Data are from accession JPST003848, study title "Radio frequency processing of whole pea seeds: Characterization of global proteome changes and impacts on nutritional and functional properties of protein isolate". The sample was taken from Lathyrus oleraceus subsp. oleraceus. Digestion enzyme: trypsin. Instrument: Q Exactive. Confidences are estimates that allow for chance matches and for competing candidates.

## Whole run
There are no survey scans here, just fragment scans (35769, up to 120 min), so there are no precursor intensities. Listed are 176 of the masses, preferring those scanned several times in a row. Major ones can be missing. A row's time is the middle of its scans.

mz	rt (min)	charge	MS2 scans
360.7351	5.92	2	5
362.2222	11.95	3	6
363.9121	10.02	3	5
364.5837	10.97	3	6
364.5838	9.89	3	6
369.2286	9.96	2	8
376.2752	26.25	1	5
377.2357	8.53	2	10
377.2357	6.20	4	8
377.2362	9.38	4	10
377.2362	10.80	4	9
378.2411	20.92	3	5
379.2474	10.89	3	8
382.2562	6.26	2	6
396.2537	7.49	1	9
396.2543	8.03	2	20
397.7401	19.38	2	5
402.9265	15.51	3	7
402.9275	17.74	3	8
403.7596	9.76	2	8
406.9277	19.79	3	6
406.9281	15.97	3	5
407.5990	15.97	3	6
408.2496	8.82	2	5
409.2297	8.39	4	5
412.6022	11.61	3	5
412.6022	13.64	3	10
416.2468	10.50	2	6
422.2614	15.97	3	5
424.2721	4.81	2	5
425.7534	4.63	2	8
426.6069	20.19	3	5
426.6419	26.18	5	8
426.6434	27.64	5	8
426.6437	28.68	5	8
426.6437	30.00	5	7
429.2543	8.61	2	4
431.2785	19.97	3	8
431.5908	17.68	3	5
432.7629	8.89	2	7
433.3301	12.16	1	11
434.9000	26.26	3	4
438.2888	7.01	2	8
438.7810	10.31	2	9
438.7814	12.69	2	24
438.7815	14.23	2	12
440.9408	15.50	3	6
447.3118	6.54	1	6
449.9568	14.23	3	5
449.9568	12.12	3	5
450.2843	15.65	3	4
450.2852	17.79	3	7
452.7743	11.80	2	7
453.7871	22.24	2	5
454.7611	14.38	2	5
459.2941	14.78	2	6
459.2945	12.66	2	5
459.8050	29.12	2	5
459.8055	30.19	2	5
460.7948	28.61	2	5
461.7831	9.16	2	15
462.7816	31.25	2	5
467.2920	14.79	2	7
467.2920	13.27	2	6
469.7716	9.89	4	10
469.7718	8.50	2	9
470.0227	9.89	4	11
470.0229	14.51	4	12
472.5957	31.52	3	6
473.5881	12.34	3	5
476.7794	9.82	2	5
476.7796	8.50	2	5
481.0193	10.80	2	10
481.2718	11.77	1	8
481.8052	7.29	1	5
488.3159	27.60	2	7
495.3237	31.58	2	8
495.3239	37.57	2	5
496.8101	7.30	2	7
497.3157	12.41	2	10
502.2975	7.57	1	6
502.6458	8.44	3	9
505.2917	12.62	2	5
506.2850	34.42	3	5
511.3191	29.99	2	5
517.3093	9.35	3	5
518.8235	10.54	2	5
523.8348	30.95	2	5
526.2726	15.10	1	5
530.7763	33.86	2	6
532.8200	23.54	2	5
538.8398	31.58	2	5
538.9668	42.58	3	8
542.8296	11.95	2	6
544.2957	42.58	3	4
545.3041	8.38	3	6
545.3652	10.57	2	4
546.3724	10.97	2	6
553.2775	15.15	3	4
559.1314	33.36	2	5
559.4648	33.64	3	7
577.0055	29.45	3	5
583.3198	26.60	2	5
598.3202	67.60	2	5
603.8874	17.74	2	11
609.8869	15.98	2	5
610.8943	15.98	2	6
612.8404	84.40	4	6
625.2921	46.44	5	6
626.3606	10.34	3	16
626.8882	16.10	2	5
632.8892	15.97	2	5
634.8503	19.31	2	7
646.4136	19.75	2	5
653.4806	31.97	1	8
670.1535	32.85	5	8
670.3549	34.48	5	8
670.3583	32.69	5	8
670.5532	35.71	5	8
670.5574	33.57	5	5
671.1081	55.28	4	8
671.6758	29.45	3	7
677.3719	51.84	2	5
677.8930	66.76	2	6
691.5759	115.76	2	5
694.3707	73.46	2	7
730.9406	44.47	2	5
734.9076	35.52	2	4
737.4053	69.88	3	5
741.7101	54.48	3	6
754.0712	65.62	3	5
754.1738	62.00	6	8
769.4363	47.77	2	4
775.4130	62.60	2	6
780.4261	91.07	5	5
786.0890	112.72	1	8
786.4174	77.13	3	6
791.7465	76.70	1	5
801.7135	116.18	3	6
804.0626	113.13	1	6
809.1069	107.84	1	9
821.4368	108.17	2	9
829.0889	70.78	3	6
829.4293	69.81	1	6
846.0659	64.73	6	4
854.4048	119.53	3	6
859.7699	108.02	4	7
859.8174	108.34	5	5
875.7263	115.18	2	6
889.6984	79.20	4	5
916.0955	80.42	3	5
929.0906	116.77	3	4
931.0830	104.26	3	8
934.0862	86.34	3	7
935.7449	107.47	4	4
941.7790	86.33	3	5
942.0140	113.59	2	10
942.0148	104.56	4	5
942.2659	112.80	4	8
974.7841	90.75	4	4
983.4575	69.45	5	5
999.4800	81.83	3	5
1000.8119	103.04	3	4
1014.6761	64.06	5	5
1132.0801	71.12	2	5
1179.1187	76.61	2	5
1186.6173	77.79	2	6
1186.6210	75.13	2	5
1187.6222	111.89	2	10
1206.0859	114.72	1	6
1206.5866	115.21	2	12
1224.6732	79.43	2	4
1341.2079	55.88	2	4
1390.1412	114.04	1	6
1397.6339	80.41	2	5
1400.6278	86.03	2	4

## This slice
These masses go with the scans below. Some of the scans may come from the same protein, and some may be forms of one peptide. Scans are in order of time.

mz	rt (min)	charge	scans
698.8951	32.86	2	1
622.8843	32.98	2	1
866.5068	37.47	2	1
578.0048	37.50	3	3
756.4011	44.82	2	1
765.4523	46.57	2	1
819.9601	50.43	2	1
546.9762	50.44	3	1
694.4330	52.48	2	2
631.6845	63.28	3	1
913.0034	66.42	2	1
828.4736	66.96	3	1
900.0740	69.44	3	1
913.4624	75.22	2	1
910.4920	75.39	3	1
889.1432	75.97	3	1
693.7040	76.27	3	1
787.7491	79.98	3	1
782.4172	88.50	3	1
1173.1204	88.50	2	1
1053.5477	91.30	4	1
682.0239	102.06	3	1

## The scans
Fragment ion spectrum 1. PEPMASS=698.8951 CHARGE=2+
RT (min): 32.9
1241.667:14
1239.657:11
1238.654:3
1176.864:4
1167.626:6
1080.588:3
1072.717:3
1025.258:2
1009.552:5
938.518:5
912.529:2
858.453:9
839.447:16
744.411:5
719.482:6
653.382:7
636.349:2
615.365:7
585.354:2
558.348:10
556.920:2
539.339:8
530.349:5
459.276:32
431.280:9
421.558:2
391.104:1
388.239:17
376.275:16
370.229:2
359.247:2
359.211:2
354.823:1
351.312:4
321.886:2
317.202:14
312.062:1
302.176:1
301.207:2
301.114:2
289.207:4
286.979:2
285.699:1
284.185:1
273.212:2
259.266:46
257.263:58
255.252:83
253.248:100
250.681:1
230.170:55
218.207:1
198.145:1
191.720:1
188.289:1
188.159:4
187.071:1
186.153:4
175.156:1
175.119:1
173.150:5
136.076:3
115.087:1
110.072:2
Candidates:
1. [+229.1629]-SAAVGENYK[+229.1629]	99%
Peaks accounted for:
136.076,imm Y
230.170,intact tag
289.207,a1
301.114,internal GEN
317.202,b1
359.247,y1-NH3
370.229,b2-H2O
376.275,y1
388.239,b2
431.280,a3
459.276,b3
530.349,a4
539.339,y2
558.348,b4
615.365,b5
653.382,y3
744.411,b6
839.447,y5
858.453,b7
938.518,y6
1009.552,y7
1080.588,y8

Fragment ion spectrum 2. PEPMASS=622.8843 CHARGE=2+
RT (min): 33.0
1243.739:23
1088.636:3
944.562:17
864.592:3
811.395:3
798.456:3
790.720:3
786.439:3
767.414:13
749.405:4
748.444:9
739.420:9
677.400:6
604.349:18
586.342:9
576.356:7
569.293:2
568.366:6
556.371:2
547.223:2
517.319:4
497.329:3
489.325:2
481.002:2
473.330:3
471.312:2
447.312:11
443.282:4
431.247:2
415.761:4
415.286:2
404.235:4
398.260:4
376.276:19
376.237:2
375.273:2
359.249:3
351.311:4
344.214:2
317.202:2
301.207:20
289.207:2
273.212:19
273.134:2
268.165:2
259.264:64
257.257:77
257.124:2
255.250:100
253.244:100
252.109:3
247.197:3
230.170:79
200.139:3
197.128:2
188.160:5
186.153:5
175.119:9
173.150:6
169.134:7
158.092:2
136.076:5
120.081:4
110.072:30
Candidates:
1. [+229.1629]-APVATEAK[+229.1629]	99%
Peaks accounted for:
230.170,intact tag
273.212,a1
301.207,b1
359.249,y1-NH3
376.276,y1
398.260,b2
447.312,y2
497.329,b3
568.366,b4
576.356,y3
677.400,y4
748.444,y5
798.456,b6
944.562,y7

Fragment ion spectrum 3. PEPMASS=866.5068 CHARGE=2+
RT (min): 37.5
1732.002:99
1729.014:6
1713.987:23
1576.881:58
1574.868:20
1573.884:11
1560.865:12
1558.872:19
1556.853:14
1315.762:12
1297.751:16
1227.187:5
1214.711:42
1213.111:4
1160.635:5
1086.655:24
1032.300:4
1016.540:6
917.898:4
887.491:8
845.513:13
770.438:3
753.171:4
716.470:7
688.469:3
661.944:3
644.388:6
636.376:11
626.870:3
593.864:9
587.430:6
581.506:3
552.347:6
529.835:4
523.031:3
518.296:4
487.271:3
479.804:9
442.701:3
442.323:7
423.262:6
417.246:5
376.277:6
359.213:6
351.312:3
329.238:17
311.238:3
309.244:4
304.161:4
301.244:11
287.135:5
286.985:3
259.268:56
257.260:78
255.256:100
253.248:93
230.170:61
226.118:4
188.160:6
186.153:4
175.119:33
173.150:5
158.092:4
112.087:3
Candidates:
1. [+229.1629]-K[+229.1629]EELQQTIER	99%
Peaks accounted for:
112.087,imm R-NH3
158.092,y1-NH3
175.119,y1
230.170,intact tag
287.135,y2-NH3
304.161,y2
417.246,y3
518.296,y4
587.430,b1
688.469,a2
716.470,b2
770.438,b9-H2O^2
845.513,b3
887.491,y7
1016.540,y8
1086.655,b5
1214.711,b6
1297.751,b7-H2O
1315.762,b7
1732.002,prec

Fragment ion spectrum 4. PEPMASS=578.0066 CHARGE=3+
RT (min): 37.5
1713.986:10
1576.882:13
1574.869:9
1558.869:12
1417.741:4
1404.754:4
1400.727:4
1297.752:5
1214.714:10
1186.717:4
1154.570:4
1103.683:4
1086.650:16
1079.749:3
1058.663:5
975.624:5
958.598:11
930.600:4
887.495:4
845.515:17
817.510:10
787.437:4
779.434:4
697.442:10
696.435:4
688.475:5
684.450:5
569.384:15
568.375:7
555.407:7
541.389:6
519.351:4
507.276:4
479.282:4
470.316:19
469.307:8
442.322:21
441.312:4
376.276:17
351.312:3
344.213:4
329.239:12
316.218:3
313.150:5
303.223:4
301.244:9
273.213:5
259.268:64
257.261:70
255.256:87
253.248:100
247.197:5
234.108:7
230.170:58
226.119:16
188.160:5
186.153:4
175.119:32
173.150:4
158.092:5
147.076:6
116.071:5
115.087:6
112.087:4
The same neutral mass as scan 3, at another charge and at about the same time. Recurring here: that scan's b3, b5, b6, y1 and y7.
Candidates:
1. [+229.1629]-K[+229.1629]EELQQTIER	90%
Peaks accounted for:
112.087,imm R-NH3
158.092,y1-NH3
175.119,y1
230.170,intact tag
688.475,a2
845.515,b3
887.495,y7
930.600,a4
958.598,b4
1058.663,a5
1086.650,b5
1186.717,a6
1214.714,b6
1297.752,b7-H2O

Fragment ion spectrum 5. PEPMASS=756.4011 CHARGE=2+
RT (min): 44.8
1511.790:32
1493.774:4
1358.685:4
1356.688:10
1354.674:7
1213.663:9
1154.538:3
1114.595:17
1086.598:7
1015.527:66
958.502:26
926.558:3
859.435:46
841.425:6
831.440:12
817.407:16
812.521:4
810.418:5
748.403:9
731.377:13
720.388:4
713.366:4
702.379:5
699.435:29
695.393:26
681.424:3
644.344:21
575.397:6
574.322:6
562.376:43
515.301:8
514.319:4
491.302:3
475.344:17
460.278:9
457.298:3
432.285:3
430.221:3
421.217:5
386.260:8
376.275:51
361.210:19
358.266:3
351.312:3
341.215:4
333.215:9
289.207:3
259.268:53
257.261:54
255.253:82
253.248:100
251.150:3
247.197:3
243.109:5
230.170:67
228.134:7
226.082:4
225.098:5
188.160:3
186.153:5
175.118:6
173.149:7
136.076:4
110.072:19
Candidates:
1. [+229.1629]-MVNQN[+0.9840]GFDK[+229.1629]	90%
Peaks accounted for:
230.170,intact tag
333.215,a1
358.266,y1-H2O
361.210,b1
376.275,y1
432.285,a2
460.278,b2
491.302,y2
574.322,b3
695.393,y4
702.379,b4
810.418,y5
817.407,b5
1511.790,prec

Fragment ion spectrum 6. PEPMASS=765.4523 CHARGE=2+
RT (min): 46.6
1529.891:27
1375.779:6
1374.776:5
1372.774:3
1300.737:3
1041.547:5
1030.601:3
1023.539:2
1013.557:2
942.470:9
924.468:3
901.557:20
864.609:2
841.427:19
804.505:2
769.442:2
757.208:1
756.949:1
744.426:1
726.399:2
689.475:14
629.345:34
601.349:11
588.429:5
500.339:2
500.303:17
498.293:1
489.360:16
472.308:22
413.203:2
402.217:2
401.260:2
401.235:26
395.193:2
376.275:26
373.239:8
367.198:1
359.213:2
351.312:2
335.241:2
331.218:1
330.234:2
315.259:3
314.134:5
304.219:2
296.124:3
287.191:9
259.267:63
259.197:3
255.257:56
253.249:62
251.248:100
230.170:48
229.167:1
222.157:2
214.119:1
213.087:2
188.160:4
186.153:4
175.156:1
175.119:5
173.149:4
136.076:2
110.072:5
Candidates:
1. [+229.1629]-GNVEPDTVLK[+229.1629]	99%
Peaks accounted for:
230.170,intact tag
259.197,a1
287.191,b1
296.124,internal PDT-H2O
314.134,internal PDT
373.239,a2
376.275,y1
401.235,b2
413.203,internal PDTV
472.308,a3
489.360,y2
500.303,b3
588.429,y3
601.349,a4
629.345,b4
689.475,y4
726.399,b5
804.505,y5
841.427,b6
901.557,y6
924.468,b7-H2O
942.470,b7
1023.539,b8-H2O
1030.601,y7
1041.547,b8
1529.891,prec

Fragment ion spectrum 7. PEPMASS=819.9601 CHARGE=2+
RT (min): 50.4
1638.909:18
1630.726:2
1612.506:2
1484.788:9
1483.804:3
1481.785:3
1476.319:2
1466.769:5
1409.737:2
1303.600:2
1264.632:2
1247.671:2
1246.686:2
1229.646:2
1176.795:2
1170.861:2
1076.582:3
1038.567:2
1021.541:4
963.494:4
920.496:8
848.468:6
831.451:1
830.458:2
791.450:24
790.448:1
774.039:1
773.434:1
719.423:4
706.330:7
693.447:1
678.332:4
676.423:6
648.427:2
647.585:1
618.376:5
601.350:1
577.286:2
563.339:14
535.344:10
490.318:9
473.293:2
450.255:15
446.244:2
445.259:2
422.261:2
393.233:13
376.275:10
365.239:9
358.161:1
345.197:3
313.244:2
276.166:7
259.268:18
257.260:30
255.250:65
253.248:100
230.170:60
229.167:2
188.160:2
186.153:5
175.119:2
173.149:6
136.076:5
Candidates:
1. [+229.1629]-YGLLDETQNK[+229.1629]	99%
Peaks accounted for:
136.076,imm Y
230.170,intact tag
358.161,internal LDE
365.239,a1
376.275,y1
393.233,b1
422.261,a2
450.255,b2
473.293,y2-NH3
490.318,y2
535.344,a3
563.339,b3
601.350,y3-NH3
618.376,y3
648.427,a4
676.423,b4
719.423,y4
773.434,b5-H2O
791.450,b5
830.458,y5-H2O
848.468,y5
920.496,b6
963.494,y6
1021.541,b7
1076.582,y7
1229.646,y9-NH3
1246.686,y9
1638.909,prec

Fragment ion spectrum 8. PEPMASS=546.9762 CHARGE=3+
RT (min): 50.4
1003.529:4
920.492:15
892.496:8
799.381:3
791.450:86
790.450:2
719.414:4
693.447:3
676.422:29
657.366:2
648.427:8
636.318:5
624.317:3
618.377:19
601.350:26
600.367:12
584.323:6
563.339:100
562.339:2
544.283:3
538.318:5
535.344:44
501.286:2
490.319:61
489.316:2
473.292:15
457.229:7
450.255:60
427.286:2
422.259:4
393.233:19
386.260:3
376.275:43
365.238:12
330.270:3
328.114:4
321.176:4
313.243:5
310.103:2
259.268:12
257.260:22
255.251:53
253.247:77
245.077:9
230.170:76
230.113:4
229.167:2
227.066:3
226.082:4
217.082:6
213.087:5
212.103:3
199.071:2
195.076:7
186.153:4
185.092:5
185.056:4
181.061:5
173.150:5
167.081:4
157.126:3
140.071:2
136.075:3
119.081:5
The same neutral mass as scan 7, at another charge and at about the same time. The peaks in common include that scan's b2, b3, b4, b5, b6, y1, y2 and y3.
Candidates:
1. [+229.1629]-YGLLDETQNK[+229.1629]	99%
Peaks accounted for:
136.075,imm Y
212.103,internal TQ-H2O
217.082,internal DE-CO
227.066,internal DE-H2O
230.113,internal TQ
230.170,intact tag
245.077,internal DE
365.238,a1
376.275,y1
393.233,b1
422.259,a2
450.255,b2
473.292,y2-NH3
490.319,y2
535.344,a3
563.339,b3
600.367,y3-H2O
601.350,y3-NH3
618.377,y3
648.427,a4
676.422,b4
791.450,b5
892.496,a6
920.492,b6
1003.529,b7-H2O

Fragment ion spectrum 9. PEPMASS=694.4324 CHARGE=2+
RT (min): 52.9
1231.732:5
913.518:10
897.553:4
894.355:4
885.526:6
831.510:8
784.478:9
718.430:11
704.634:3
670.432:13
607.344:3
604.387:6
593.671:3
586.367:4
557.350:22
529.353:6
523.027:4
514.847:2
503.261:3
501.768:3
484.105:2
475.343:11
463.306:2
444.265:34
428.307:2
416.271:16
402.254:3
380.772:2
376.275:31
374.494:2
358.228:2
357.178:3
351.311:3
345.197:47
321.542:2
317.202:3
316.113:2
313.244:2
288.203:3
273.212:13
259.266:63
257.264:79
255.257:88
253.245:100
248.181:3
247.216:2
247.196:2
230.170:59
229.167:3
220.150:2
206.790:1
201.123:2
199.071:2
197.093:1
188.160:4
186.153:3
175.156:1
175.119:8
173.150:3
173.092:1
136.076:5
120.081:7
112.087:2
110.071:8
Candidates:
1. [+229.1629]-DVILNEVK[+229.1629]	99%
Peaks accounted for:
230.170,intact tag
317.202,a1
345.197,b1
357.178,internal LNE
376.275,y1
416.271,a2
444.265,b2
475.343,y2
529.353,a3
557.350,b3
604.387,y3
670.432,b4
718.430,y4
784.478,b5
831.510,y5
885.526,a6
913.518,b6

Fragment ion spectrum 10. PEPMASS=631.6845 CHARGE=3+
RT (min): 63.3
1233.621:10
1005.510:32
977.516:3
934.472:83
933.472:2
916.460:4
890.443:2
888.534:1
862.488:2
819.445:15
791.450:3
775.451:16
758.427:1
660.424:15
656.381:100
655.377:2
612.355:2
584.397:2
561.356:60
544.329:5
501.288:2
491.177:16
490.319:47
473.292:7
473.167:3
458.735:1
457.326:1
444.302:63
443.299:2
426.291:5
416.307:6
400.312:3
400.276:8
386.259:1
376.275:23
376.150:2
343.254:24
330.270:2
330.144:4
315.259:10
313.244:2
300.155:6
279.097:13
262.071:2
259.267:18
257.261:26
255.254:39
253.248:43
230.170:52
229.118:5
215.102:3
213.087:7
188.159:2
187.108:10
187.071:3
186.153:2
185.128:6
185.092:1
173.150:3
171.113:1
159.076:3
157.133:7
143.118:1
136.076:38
Candidates:
1. [+229.1629]-LTPDYDALDVANK[+229.1629]	99%
Peaks accounted for:
136.076,imm Y
143.118,internal VA-CO
157.133,internal AL-CO
159.076,internal DA-CO
171.113,internal VA
185.092,internal PD-CO
185.128,internal AL
187.071,internal DA
187.108,internal DV-CO
213.087,internal PD
215.102,internal DV
229.118,internal LD
230.170,intact tag
279.097,internal DY
300.155,internal DAL
315.259,a1
343.254,b1
376.150,internal PDY
376.275,y1
416.307,a2
426.291,b2-H2O
444.302,b2
473.292,y2-NH3
490.319,y2
491.177,internal PDYD
544.329,y3-NH3
561.356,y3
656.381,b4
660.424,y4
758.427,y5-NH3
775.451,y5
791.450,a5
819.445,b5
888.534,y6
916.460,b6-H2O
934.472,b6
977.516,a7
1005.510,b7
1233.621,b9

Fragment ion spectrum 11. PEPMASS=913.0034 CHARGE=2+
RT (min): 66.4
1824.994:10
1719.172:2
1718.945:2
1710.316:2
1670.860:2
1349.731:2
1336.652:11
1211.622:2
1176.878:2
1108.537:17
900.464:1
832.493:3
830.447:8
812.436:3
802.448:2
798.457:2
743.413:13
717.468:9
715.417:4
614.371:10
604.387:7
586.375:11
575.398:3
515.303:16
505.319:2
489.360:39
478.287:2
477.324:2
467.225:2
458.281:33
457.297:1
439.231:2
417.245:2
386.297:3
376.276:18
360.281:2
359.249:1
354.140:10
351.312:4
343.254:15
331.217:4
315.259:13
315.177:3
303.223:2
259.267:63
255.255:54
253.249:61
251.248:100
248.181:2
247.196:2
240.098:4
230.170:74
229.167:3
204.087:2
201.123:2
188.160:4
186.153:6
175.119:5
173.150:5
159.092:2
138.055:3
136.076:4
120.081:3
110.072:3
Candidates:
1. [+229.1629]-LDGVESYDIDLK[+229.1629]	99%
Peaks accounted for:
136.076,imm Y
230.170,intact tag
315.259,a1
343.254,b1
359.249,y1-NH3
376.276,y1
458.281,b2
489.360,y2
515.303,b3
586.375,y3-H2O
604.387,y3
614.371,b4
715.417,a5
717.468,y4
743.413,b5
802.448,a6
812.436,b6-H2O
830.447,b6
832.493,y5
1108.537,b8
1336.652,b10
1824.994,prec

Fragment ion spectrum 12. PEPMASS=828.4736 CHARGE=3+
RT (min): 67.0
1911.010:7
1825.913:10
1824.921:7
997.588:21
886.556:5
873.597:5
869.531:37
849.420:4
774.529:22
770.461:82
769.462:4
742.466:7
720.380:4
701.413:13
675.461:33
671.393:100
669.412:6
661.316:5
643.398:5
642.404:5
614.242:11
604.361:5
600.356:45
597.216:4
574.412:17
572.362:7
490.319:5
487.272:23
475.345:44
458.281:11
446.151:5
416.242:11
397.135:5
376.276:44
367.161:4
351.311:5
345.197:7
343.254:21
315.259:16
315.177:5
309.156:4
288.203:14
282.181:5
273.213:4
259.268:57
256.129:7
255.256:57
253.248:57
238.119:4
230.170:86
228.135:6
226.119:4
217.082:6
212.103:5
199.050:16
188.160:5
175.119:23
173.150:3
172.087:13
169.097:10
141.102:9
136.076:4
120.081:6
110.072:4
Candidates:
1. [+229.1629]-GEALAVVQPASENDVVTVVK[+229.1629]	99%
Peaks accounted for:
141.102,internal PA-CO
169.097,internal PA
217.082,internal SE
226.119,internal QP
228.135,internal VQ
230.170,intact tag
238.119,internal PAS-H2O
256.129,internal PAS
376.276,y1
446.151,internal SEND
475.345,y2
487.272,b3
572.362,a4
574.412,y3
600.356,b4
614.242,internal PASEND
643.398,a5
671.393,b5
675.461,y4
742.466,a6
770.461,b6
774.529,y5
869.531,b7
873.597,y6
997.588,b8

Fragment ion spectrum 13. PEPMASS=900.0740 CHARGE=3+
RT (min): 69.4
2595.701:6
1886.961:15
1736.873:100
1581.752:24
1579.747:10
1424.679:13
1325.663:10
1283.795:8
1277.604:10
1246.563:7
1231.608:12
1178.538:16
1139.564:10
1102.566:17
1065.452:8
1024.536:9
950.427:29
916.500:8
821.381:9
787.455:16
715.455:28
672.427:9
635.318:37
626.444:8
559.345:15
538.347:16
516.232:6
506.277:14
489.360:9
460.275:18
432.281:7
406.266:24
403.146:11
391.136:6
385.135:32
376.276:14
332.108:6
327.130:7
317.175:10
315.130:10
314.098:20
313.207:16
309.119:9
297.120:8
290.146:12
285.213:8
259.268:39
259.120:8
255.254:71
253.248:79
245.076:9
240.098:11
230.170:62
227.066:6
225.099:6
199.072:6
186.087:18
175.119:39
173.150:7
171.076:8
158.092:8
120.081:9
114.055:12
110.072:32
Candidates:
1. [+42.0106]-AGSSEEGQVISC[+45.9877]HSVDAWNDILHR	90%
Peaks accounted for:
110.072,imm H
114.055,b1
158.092,y1-NH3
171.076,b2
175.119,y1
240.098,b3-H2O
327.130,b4-H2O
538.347,y4
1024.536,y8
1139.564,y9
1325.663,y11

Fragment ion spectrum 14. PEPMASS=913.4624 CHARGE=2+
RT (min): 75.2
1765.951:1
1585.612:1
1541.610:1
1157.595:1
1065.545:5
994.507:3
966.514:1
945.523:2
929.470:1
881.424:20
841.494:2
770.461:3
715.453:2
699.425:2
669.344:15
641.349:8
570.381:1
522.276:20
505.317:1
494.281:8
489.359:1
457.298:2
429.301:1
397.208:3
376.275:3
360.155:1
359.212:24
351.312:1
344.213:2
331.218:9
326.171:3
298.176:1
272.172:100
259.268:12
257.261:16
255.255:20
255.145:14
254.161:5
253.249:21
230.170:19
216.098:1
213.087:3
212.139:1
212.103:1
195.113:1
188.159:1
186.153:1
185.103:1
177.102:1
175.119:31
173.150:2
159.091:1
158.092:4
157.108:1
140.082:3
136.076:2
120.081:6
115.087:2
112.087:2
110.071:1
Candidates:
1. [+229.1629]-EYFPDIAVGFADPR	90%
Peaks accounted for:
112.087,imm R-NH3
120.081,imm F
136.076,imm Y
157.108,y1-H2O
158.092,y1-NH3
175.119,y1
213.087,internal PD
230.170,intact tag
254.161,y2-H2O
255.145,y2-NH3
272.172,y2
326.171,internal PDI
331.218,a1
359.212,b1
360.155,internal FPD
397.208,internal PDIA
494.281,a2
522.276,b2
641.349,a3
669.344,b3
881.424,b5
945.523,y9
966.514,a6
994.507,b6
1065.545,b7
1157.595,y11

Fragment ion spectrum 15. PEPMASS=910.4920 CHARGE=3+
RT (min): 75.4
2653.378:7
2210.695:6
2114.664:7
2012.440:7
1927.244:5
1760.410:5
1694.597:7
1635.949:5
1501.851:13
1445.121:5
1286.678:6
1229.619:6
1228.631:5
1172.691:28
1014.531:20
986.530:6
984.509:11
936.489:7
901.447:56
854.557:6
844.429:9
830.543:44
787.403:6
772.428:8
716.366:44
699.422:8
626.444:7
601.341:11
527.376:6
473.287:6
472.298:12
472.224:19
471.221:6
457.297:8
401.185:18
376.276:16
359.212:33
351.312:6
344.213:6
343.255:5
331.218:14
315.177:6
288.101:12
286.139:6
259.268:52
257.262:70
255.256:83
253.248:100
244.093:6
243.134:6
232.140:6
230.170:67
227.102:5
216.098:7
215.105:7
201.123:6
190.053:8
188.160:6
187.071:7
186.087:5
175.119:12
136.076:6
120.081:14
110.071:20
Candidates:
1. [+229.1629]-ELEDAGGLVDLTDNLDK[+229.1629]LQGR	90%
Peaks accounted for:
175.119,y1
186.087,internal AGG
230.170,intact tag
232.140,y2
244.093,internal DAG
331.218,a1
359.212,b1
472.298,b2
473.287,y4
601.341,b3
716.366,b4
787.403,b5
830.543,y5
844.429,b6
901.447,b7
986.530,a8
1014.531,b8
1172.691,y8
1228.631,b10
1501.851,y11

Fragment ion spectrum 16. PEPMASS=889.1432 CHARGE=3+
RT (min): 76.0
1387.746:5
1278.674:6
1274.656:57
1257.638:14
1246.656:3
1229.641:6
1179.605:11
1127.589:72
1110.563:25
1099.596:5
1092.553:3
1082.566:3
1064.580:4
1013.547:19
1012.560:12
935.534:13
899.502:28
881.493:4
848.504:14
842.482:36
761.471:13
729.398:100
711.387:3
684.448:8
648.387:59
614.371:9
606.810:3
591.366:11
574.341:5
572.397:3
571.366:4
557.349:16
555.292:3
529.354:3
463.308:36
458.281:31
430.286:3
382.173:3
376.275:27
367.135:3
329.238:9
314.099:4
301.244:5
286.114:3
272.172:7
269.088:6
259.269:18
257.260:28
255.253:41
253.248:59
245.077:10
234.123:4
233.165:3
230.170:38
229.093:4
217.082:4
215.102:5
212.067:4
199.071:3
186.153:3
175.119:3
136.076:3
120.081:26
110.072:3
Candidates:
1. [+229.1629]-VEVGDLGNNFLVDESSLGQSK[+229.1629]	99%
Peaks accounted for:
120.081,imm F
199.071,internal ES-H2O
215.102,internal VD
217.082,internal ES
229.093,internal NN
230.170,intact tag
245.077,internal DE
286.114,internal GNN
301.244,a1
329.238,b1
376.275,y1
430.286,a2
458.281,b2
463.308,y2
529.354,a3
557.349,b3
574.341,y3-NH3
591.366,y3
614.371,b4
648.387,y4
711.387,b5-H2O
729.398,b5
761.471,y5
842.482,b6
848.504,y6
881.493,b7-H2O
899.502,b7
935.534,y7
1013.547,b8
1064.580,y8
1099.596,a9
1110.563,b9-NH3
1127.589,b9
1179.605,y9
1246.656,a10
1257.638,b10-NH3
1274.656,b10
1278.674,y10
1387.746,b11

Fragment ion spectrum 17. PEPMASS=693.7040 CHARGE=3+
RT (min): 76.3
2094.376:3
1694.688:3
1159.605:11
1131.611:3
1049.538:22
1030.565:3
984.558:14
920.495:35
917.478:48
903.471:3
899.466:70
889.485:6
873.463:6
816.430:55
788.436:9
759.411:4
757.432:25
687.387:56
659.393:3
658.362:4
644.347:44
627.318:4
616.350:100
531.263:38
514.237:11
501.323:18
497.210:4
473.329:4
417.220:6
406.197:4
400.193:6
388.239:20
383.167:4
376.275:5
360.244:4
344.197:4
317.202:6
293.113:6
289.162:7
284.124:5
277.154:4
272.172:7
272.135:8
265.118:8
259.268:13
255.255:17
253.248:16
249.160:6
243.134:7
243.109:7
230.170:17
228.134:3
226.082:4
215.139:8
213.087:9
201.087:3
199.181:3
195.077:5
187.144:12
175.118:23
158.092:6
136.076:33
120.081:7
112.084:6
Candidates:
1. [+229.1629]-SALDAETLEYLINQNR	99%
Peaks accounted for:
136.076,imm Y
158.092,y1-NH3
175.118,y1
187.144,internal TL-CO
201.087,internal AE
215.139,internal TL
228.134,internal IN
230.170,intact tag
243.109,internal NQ
243.134,internal LE
249.160,internal YL-CO
265.118,internal EY-CO
272.135,y2-NH3
277.154,internal YL
289.162,y2
293.113,internal EY
317.202,b1
360.244,a2
388.239,b2
400.193,y3-NH3
406.197,internal LEY
417.220,y3
473.329,a3
501.323,b3
514.237,y4-NH3
531.263,y4
616.350,b4
627.318,y5-NH3
644.347,y5
659.393,a5
687.387,b5
757.432,y6
788.436,a6
816.430,b6
889.485,a7
899.466,b7-H2O
903.471,y7-NH3
917.478,b7
920.495,y7
1030.565,b8
1049.538,y8
1131.611,a9
1159.605,b9

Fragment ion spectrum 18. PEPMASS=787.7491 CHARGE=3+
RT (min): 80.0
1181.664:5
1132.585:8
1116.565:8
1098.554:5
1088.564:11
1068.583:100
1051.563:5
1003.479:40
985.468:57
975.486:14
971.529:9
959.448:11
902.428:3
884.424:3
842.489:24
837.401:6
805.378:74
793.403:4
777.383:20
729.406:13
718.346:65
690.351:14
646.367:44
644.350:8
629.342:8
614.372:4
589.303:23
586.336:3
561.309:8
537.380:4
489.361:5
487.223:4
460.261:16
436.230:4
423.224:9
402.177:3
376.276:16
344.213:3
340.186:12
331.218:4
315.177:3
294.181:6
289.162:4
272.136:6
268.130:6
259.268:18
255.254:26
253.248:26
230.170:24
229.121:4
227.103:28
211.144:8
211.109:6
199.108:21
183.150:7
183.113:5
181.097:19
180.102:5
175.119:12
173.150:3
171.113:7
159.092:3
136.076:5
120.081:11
Candidates:
1. [+229.1629]-TEEESPTLLPELM[+15.9949]PLFNR	99%
Peaks accounted for:
120.081,imm F
171.113,internal PT-CO
175.119,y1
181.097,internal PT-H2O
183.150,internal LP-CO
199.108,internal PT
211.144,internal LP
227.103,internal PE
230.170,intact tag
272.136,y2-NH3
289.162,y2
315.177,y5-NH3^2
331.218,b1
340.186,internal LPE
436.230,y3
460.261,b2
487.223,internal PELM[+15.9949]
561.309,a3
589.303,b3
629.342,y5-NH3
646.367,y5
690.351,a4
718.346,b4
729.406,y6-CH4SO
777.383,a5
793.403,y6
805.378,b5
842.489,y7-CH4SO
884.424,b6-H2O
902.428,b6
971.529,y8-CH4SO
975.486,a7
985.468,b7-H2O
1003.479,b7
1068.583,y9-CH4SO
1088.564,a8
1098.554,b8-H2O
1116.565,b8
1132.585,y9
1181.664,y10-CH4SO

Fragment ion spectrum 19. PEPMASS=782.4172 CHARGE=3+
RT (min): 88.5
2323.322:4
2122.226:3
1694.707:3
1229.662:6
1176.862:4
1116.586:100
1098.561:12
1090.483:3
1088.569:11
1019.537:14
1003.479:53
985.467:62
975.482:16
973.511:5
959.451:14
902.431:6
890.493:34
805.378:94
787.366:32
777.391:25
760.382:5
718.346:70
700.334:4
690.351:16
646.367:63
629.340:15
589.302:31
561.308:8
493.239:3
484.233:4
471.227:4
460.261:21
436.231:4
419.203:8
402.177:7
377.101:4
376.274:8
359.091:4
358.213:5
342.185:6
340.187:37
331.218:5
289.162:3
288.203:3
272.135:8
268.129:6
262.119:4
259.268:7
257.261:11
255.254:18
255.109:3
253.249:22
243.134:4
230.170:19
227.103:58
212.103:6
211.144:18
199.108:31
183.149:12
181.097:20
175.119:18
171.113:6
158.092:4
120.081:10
Against scan 18, this peptide measures about 16.00 Da lighter. Shared peaks include that scan's b4, b5, b6, b7, y1, y2, y3 and y5. Moved by the same mass: scan 18's y9 to 1116.586.
Candidates:
1. [+229.1629]-TEEESPTLLPELMPLFNR	99%
Peaks accounted for:
120.081,imm F
158.092,y1-NH3
171.113,internal PT-CO
175.119,y1
181.097,internal PT-H2O
183.149,internal LP-CO
199.108,internal PT
211.144,internal LP
227.103,internal PE
230.170,intact tag
243.134,internal EL
262.119,internal FN
272.135,y2-NH3
289.162,y2
331.218,b1
340.187,internal LPE
342.185,internal LMP
358.213,internal PLF
419.203,y3-NH3
436.231,y3
460.261,b2
471.227,internal PELM
561.308,a3
589.302,b3
629.340,y5-NH3
646.367,y5
690.351,a4
700.334,b4-H2O
718.346,b4
760.382,y6-NH3
787.366,b5-H2O
805.378,b5
890.493,y7
902.431,b6
975.482,a7
985.467,b7-H2O
1003.479,b7
1019.537,y8
1098.561,b8-H2O
1116.586,y9

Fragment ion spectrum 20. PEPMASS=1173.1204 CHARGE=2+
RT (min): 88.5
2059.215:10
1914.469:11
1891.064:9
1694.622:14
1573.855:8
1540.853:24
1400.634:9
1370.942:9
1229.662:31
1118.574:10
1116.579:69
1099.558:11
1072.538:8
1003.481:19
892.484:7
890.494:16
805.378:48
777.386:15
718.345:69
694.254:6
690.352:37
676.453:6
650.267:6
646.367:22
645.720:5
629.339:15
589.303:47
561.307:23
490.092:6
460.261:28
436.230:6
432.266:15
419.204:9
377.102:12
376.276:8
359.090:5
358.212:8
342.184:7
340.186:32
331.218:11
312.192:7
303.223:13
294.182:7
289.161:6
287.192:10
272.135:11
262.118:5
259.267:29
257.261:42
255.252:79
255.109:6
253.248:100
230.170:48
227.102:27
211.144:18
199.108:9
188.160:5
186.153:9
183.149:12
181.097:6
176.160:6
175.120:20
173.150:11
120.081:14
The same neutral mass as scan 19, in a different charge state and at about the same time. Shared peaks include scan 19's b4, b5, b7, y1, y2, y3, y5 and y7.
Candidates:
1. [+229.1629]-TEEESPTLLPELMPLFNR	99%
Peaks accounted for:
120.081,imm F
175.120,y1
181.097,internal PT-H2O
183.149,internal LP-CO
199.108,internal PT
211.144,internal LP
227.102,internal PE
230.170,intact tag
262.118,internal FN
272.135,y2-NH3
289.161,y2
294.182,internal PTL-H2O
303.223,a1
312.192,internal PTL
331.218,b1
340.186,internal LPE
342.184,internal LMP
358.212,internal PLF
419.204,y3-NH3
432.266,a2
436.230,y3
460.261,b2
561.307,a3
589.303,b3
629.339,y5-NH3
646.367,y5
690.352,a4
718.345,b4
777.386,a5
805.378,b5
890.494,y7
1003.481,b7
1099.558,y9-NH3
1229.662,b9
1540.853,y13

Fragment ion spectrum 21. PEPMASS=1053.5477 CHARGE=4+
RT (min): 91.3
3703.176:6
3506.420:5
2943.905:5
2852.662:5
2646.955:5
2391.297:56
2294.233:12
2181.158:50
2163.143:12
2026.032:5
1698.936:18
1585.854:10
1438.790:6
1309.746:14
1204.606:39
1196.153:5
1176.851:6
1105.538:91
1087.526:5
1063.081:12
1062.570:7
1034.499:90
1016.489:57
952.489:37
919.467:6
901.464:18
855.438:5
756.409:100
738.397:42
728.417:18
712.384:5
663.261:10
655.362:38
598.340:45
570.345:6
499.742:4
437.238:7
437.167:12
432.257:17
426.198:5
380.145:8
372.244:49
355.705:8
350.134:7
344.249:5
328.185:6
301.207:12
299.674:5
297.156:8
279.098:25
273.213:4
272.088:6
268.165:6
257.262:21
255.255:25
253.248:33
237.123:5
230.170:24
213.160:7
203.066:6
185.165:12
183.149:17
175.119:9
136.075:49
Candidates:
1. [+229.1629]-AAPEGTYDAVIVDSSDPIGPAQELFEK[+229.1629]PFFESVAR	99%
Peaks accounted for:
136.075,imm Y
175.119,y1
185.165,internal VI-CO
203.066,internal DS
213.160,internal VI
230.170,intact tag
268.165,internal PIG
273.213,a1
279.098,internal YD
297.156,internal PAQ
301.207,b1
328.185,internal IVD
344.249,a2
350.134,internal YDA
372.244,b2
380.145,internal TYD
426.198,internal PAQE
432.257,y4
437.167,internal GTYD
570.345,a4
598.340,b4
655.362,b5
663.261,internal PEGTYD
728.417,a6
738.397,b6-H2O
756.409,b6
855.438,y7
901.464,b7-H2O
919.467,b7
952.489,y8
1016.489,b8-H2O
1034.499,b8
1062.570,y16^2
1063.081,y16^2 13C
1087.526,b9-H2O
1105.538,b9
1196.153,y19^2
1204.606,b10
1309.746,y9
1438.790,y10
1585.854,y11
1698.936,y12
2163.143,y17-H2O
2181.158,y17
2294.233,y18
2391.297,y19

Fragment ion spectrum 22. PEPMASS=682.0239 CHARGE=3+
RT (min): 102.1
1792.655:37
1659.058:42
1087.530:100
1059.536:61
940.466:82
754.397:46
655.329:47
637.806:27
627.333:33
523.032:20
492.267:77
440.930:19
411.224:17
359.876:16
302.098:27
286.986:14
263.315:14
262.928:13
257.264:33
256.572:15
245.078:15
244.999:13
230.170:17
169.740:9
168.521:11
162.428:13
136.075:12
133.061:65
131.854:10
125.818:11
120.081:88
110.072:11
Candidates:
1. [+229.1629]-FDYVEGFVIVDEGLVN	90%
Peaks accounted for:
120.081,imm F
133.061,y1
136.075,imm Y
230.170,intact tag
245.078,internal DE
302.098,internal DEG
492.267,b2
627.333,a3
655.329,b3
754.397,b4
940.466,b6
1059.536,a7
1087.530,b7

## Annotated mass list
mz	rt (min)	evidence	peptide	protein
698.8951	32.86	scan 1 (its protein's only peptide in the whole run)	[+229.1629]-SAAVGENYK[+229.1629]	Superoxide dismutase copper chaperone (A0A9D5AQ83) (rests on one peptide)
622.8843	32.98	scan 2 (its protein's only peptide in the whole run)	[+229.1629]-APVATEAK[+229.1629]	Uncharacterized protein (A0A9D4WNF1) (rests on one peptide)
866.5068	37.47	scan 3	[+229.1629]-K[+229.1629]EELQQTIER	trxh
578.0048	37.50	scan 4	[+229.1629]-K[+229.1629]EELQQTIER	trxh
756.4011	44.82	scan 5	[+229.1629]-MVNQN[+0.9840]GFDK[+229.1629]	Uncharacterized protein (A0A9D4Y434)
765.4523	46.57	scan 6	[+229.1629]-GNVEPDTVLK[+229.1629]	HMA domain-containing protein (A0A9D4WDN4)
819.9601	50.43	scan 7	[+229.1629]-YGLLDETQNK[+229.1629]	40S ribosomal protein S9-2 (A0A9D4XAX4)
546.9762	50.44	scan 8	[+229.1629]-YGLLDETQNK[+229.1629]	40S ribosomal protein S9-2 (A0A9D4XAX4)
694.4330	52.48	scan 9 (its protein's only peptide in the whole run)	[+229.1629]-DVILNEVK[+229.1629]	UspA domain-containing protein (A0A9D5GV18) (rests on one peptide)
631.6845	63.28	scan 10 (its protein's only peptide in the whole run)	[+229.1629]-LTPDYDALDVANK[+229.1629]	50S ribosomal protein L23, chloroplastic (A0A9D4Y352) (rests on one peptide)
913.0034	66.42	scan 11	[+229.1629]-LDGVESYDIDLK[+229.1629]	HMA domain-containing protein (A0A9D4WDN4)
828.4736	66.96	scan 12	[+229.1629]-GEALAVVQPASENDVVTVVK[+229.1629]	cytokinin dehydrogenase (A0A9D5ACI4)
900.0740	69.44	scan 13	[+42.0106]-AGSSEEGQVISC[+45.9877]HSVDAWNDILHR	trxh
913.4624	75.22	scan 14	[+229.1629]-EYFPDIAVGFADPR	SPDSYN1
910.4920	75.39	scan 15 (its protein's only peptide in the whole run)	[+229.1629]-ELEDAGGLVDLTDNLDK[+229.1629]LQGR	Plastid-lipid-associated protein 6 (A0A9D5A532) (rests on one peptide)
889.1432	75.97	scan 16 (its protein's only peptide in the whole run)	[+229.1629]-VEVGDLGNNFLVDESSLGQSK[+229.1629]	NEDD8-activating enzyme E1 regulatory subunit (A0A9D4VTM4) (rests on one peptide)
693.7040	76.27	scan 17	[+229.1629]-SALDAETLEYLINQNR	cytokinin dehydrogenase (A0A9D5ACI4)
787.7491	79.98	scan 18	[+229.1629]-TEEESPTLLPELM[+15.9949]PLFNR	Uncharacterized protein (A0A9D4Y434)
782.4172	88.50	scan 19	[+229.1629]-TEEESPTLLPELMPLFNR	Uncharacterized protein (A0A9D4Y434)
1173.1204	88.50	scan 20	[+229.1629]-TEEESPTLLPELMPLFNR	Uncharacterized protein (A0A9D4Y434)
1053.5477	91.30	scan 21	[+229.1629]-AAPEGTYDAVIVDSSDPIGPAQELFEK[+229.1629]PFFESVAR	SPDSYN1
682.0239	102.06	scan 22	[+229.1629]-FDYVEGFVIVDEGLVN	cytokinin dehydrogenase (A0A9D5ACI4)

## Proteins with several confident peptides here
- Scans 3, 4 and 13: 2 peptides of Thioredoxin h (trxh, Q9AR82). These scans cover residues 2-25 and 104-113 of its 120 residues.
- Scans 5, 18, 19 and 20: 2 peptides of Uncharacterized protein (KIW84_036123, A0A9D4Y434). These scans cover residues 195-212 and 380-388 of its 471 residues.
- Scans 6 and 11: 2 peptides of HMA domain-containing protein (KIW84_064817, A0A9D4WDN4). These scans cover residues 223-234 and 242-251 of its 272 residues.
- Scans 12, 17 and 22: 3 peptides of cytokinin dehydrogenase (KIW84_050497, A0A9D5ACI4). These scans cover residues 65-84, 276-291 and 446-461 of its 531 residues.
- Scans 14 and 21: 2 peptides of Spermidine synthase 1 (SPDSYN1, Q9ZTR1). These scans cover residues 161-174 and 188-222 of its 334 residues.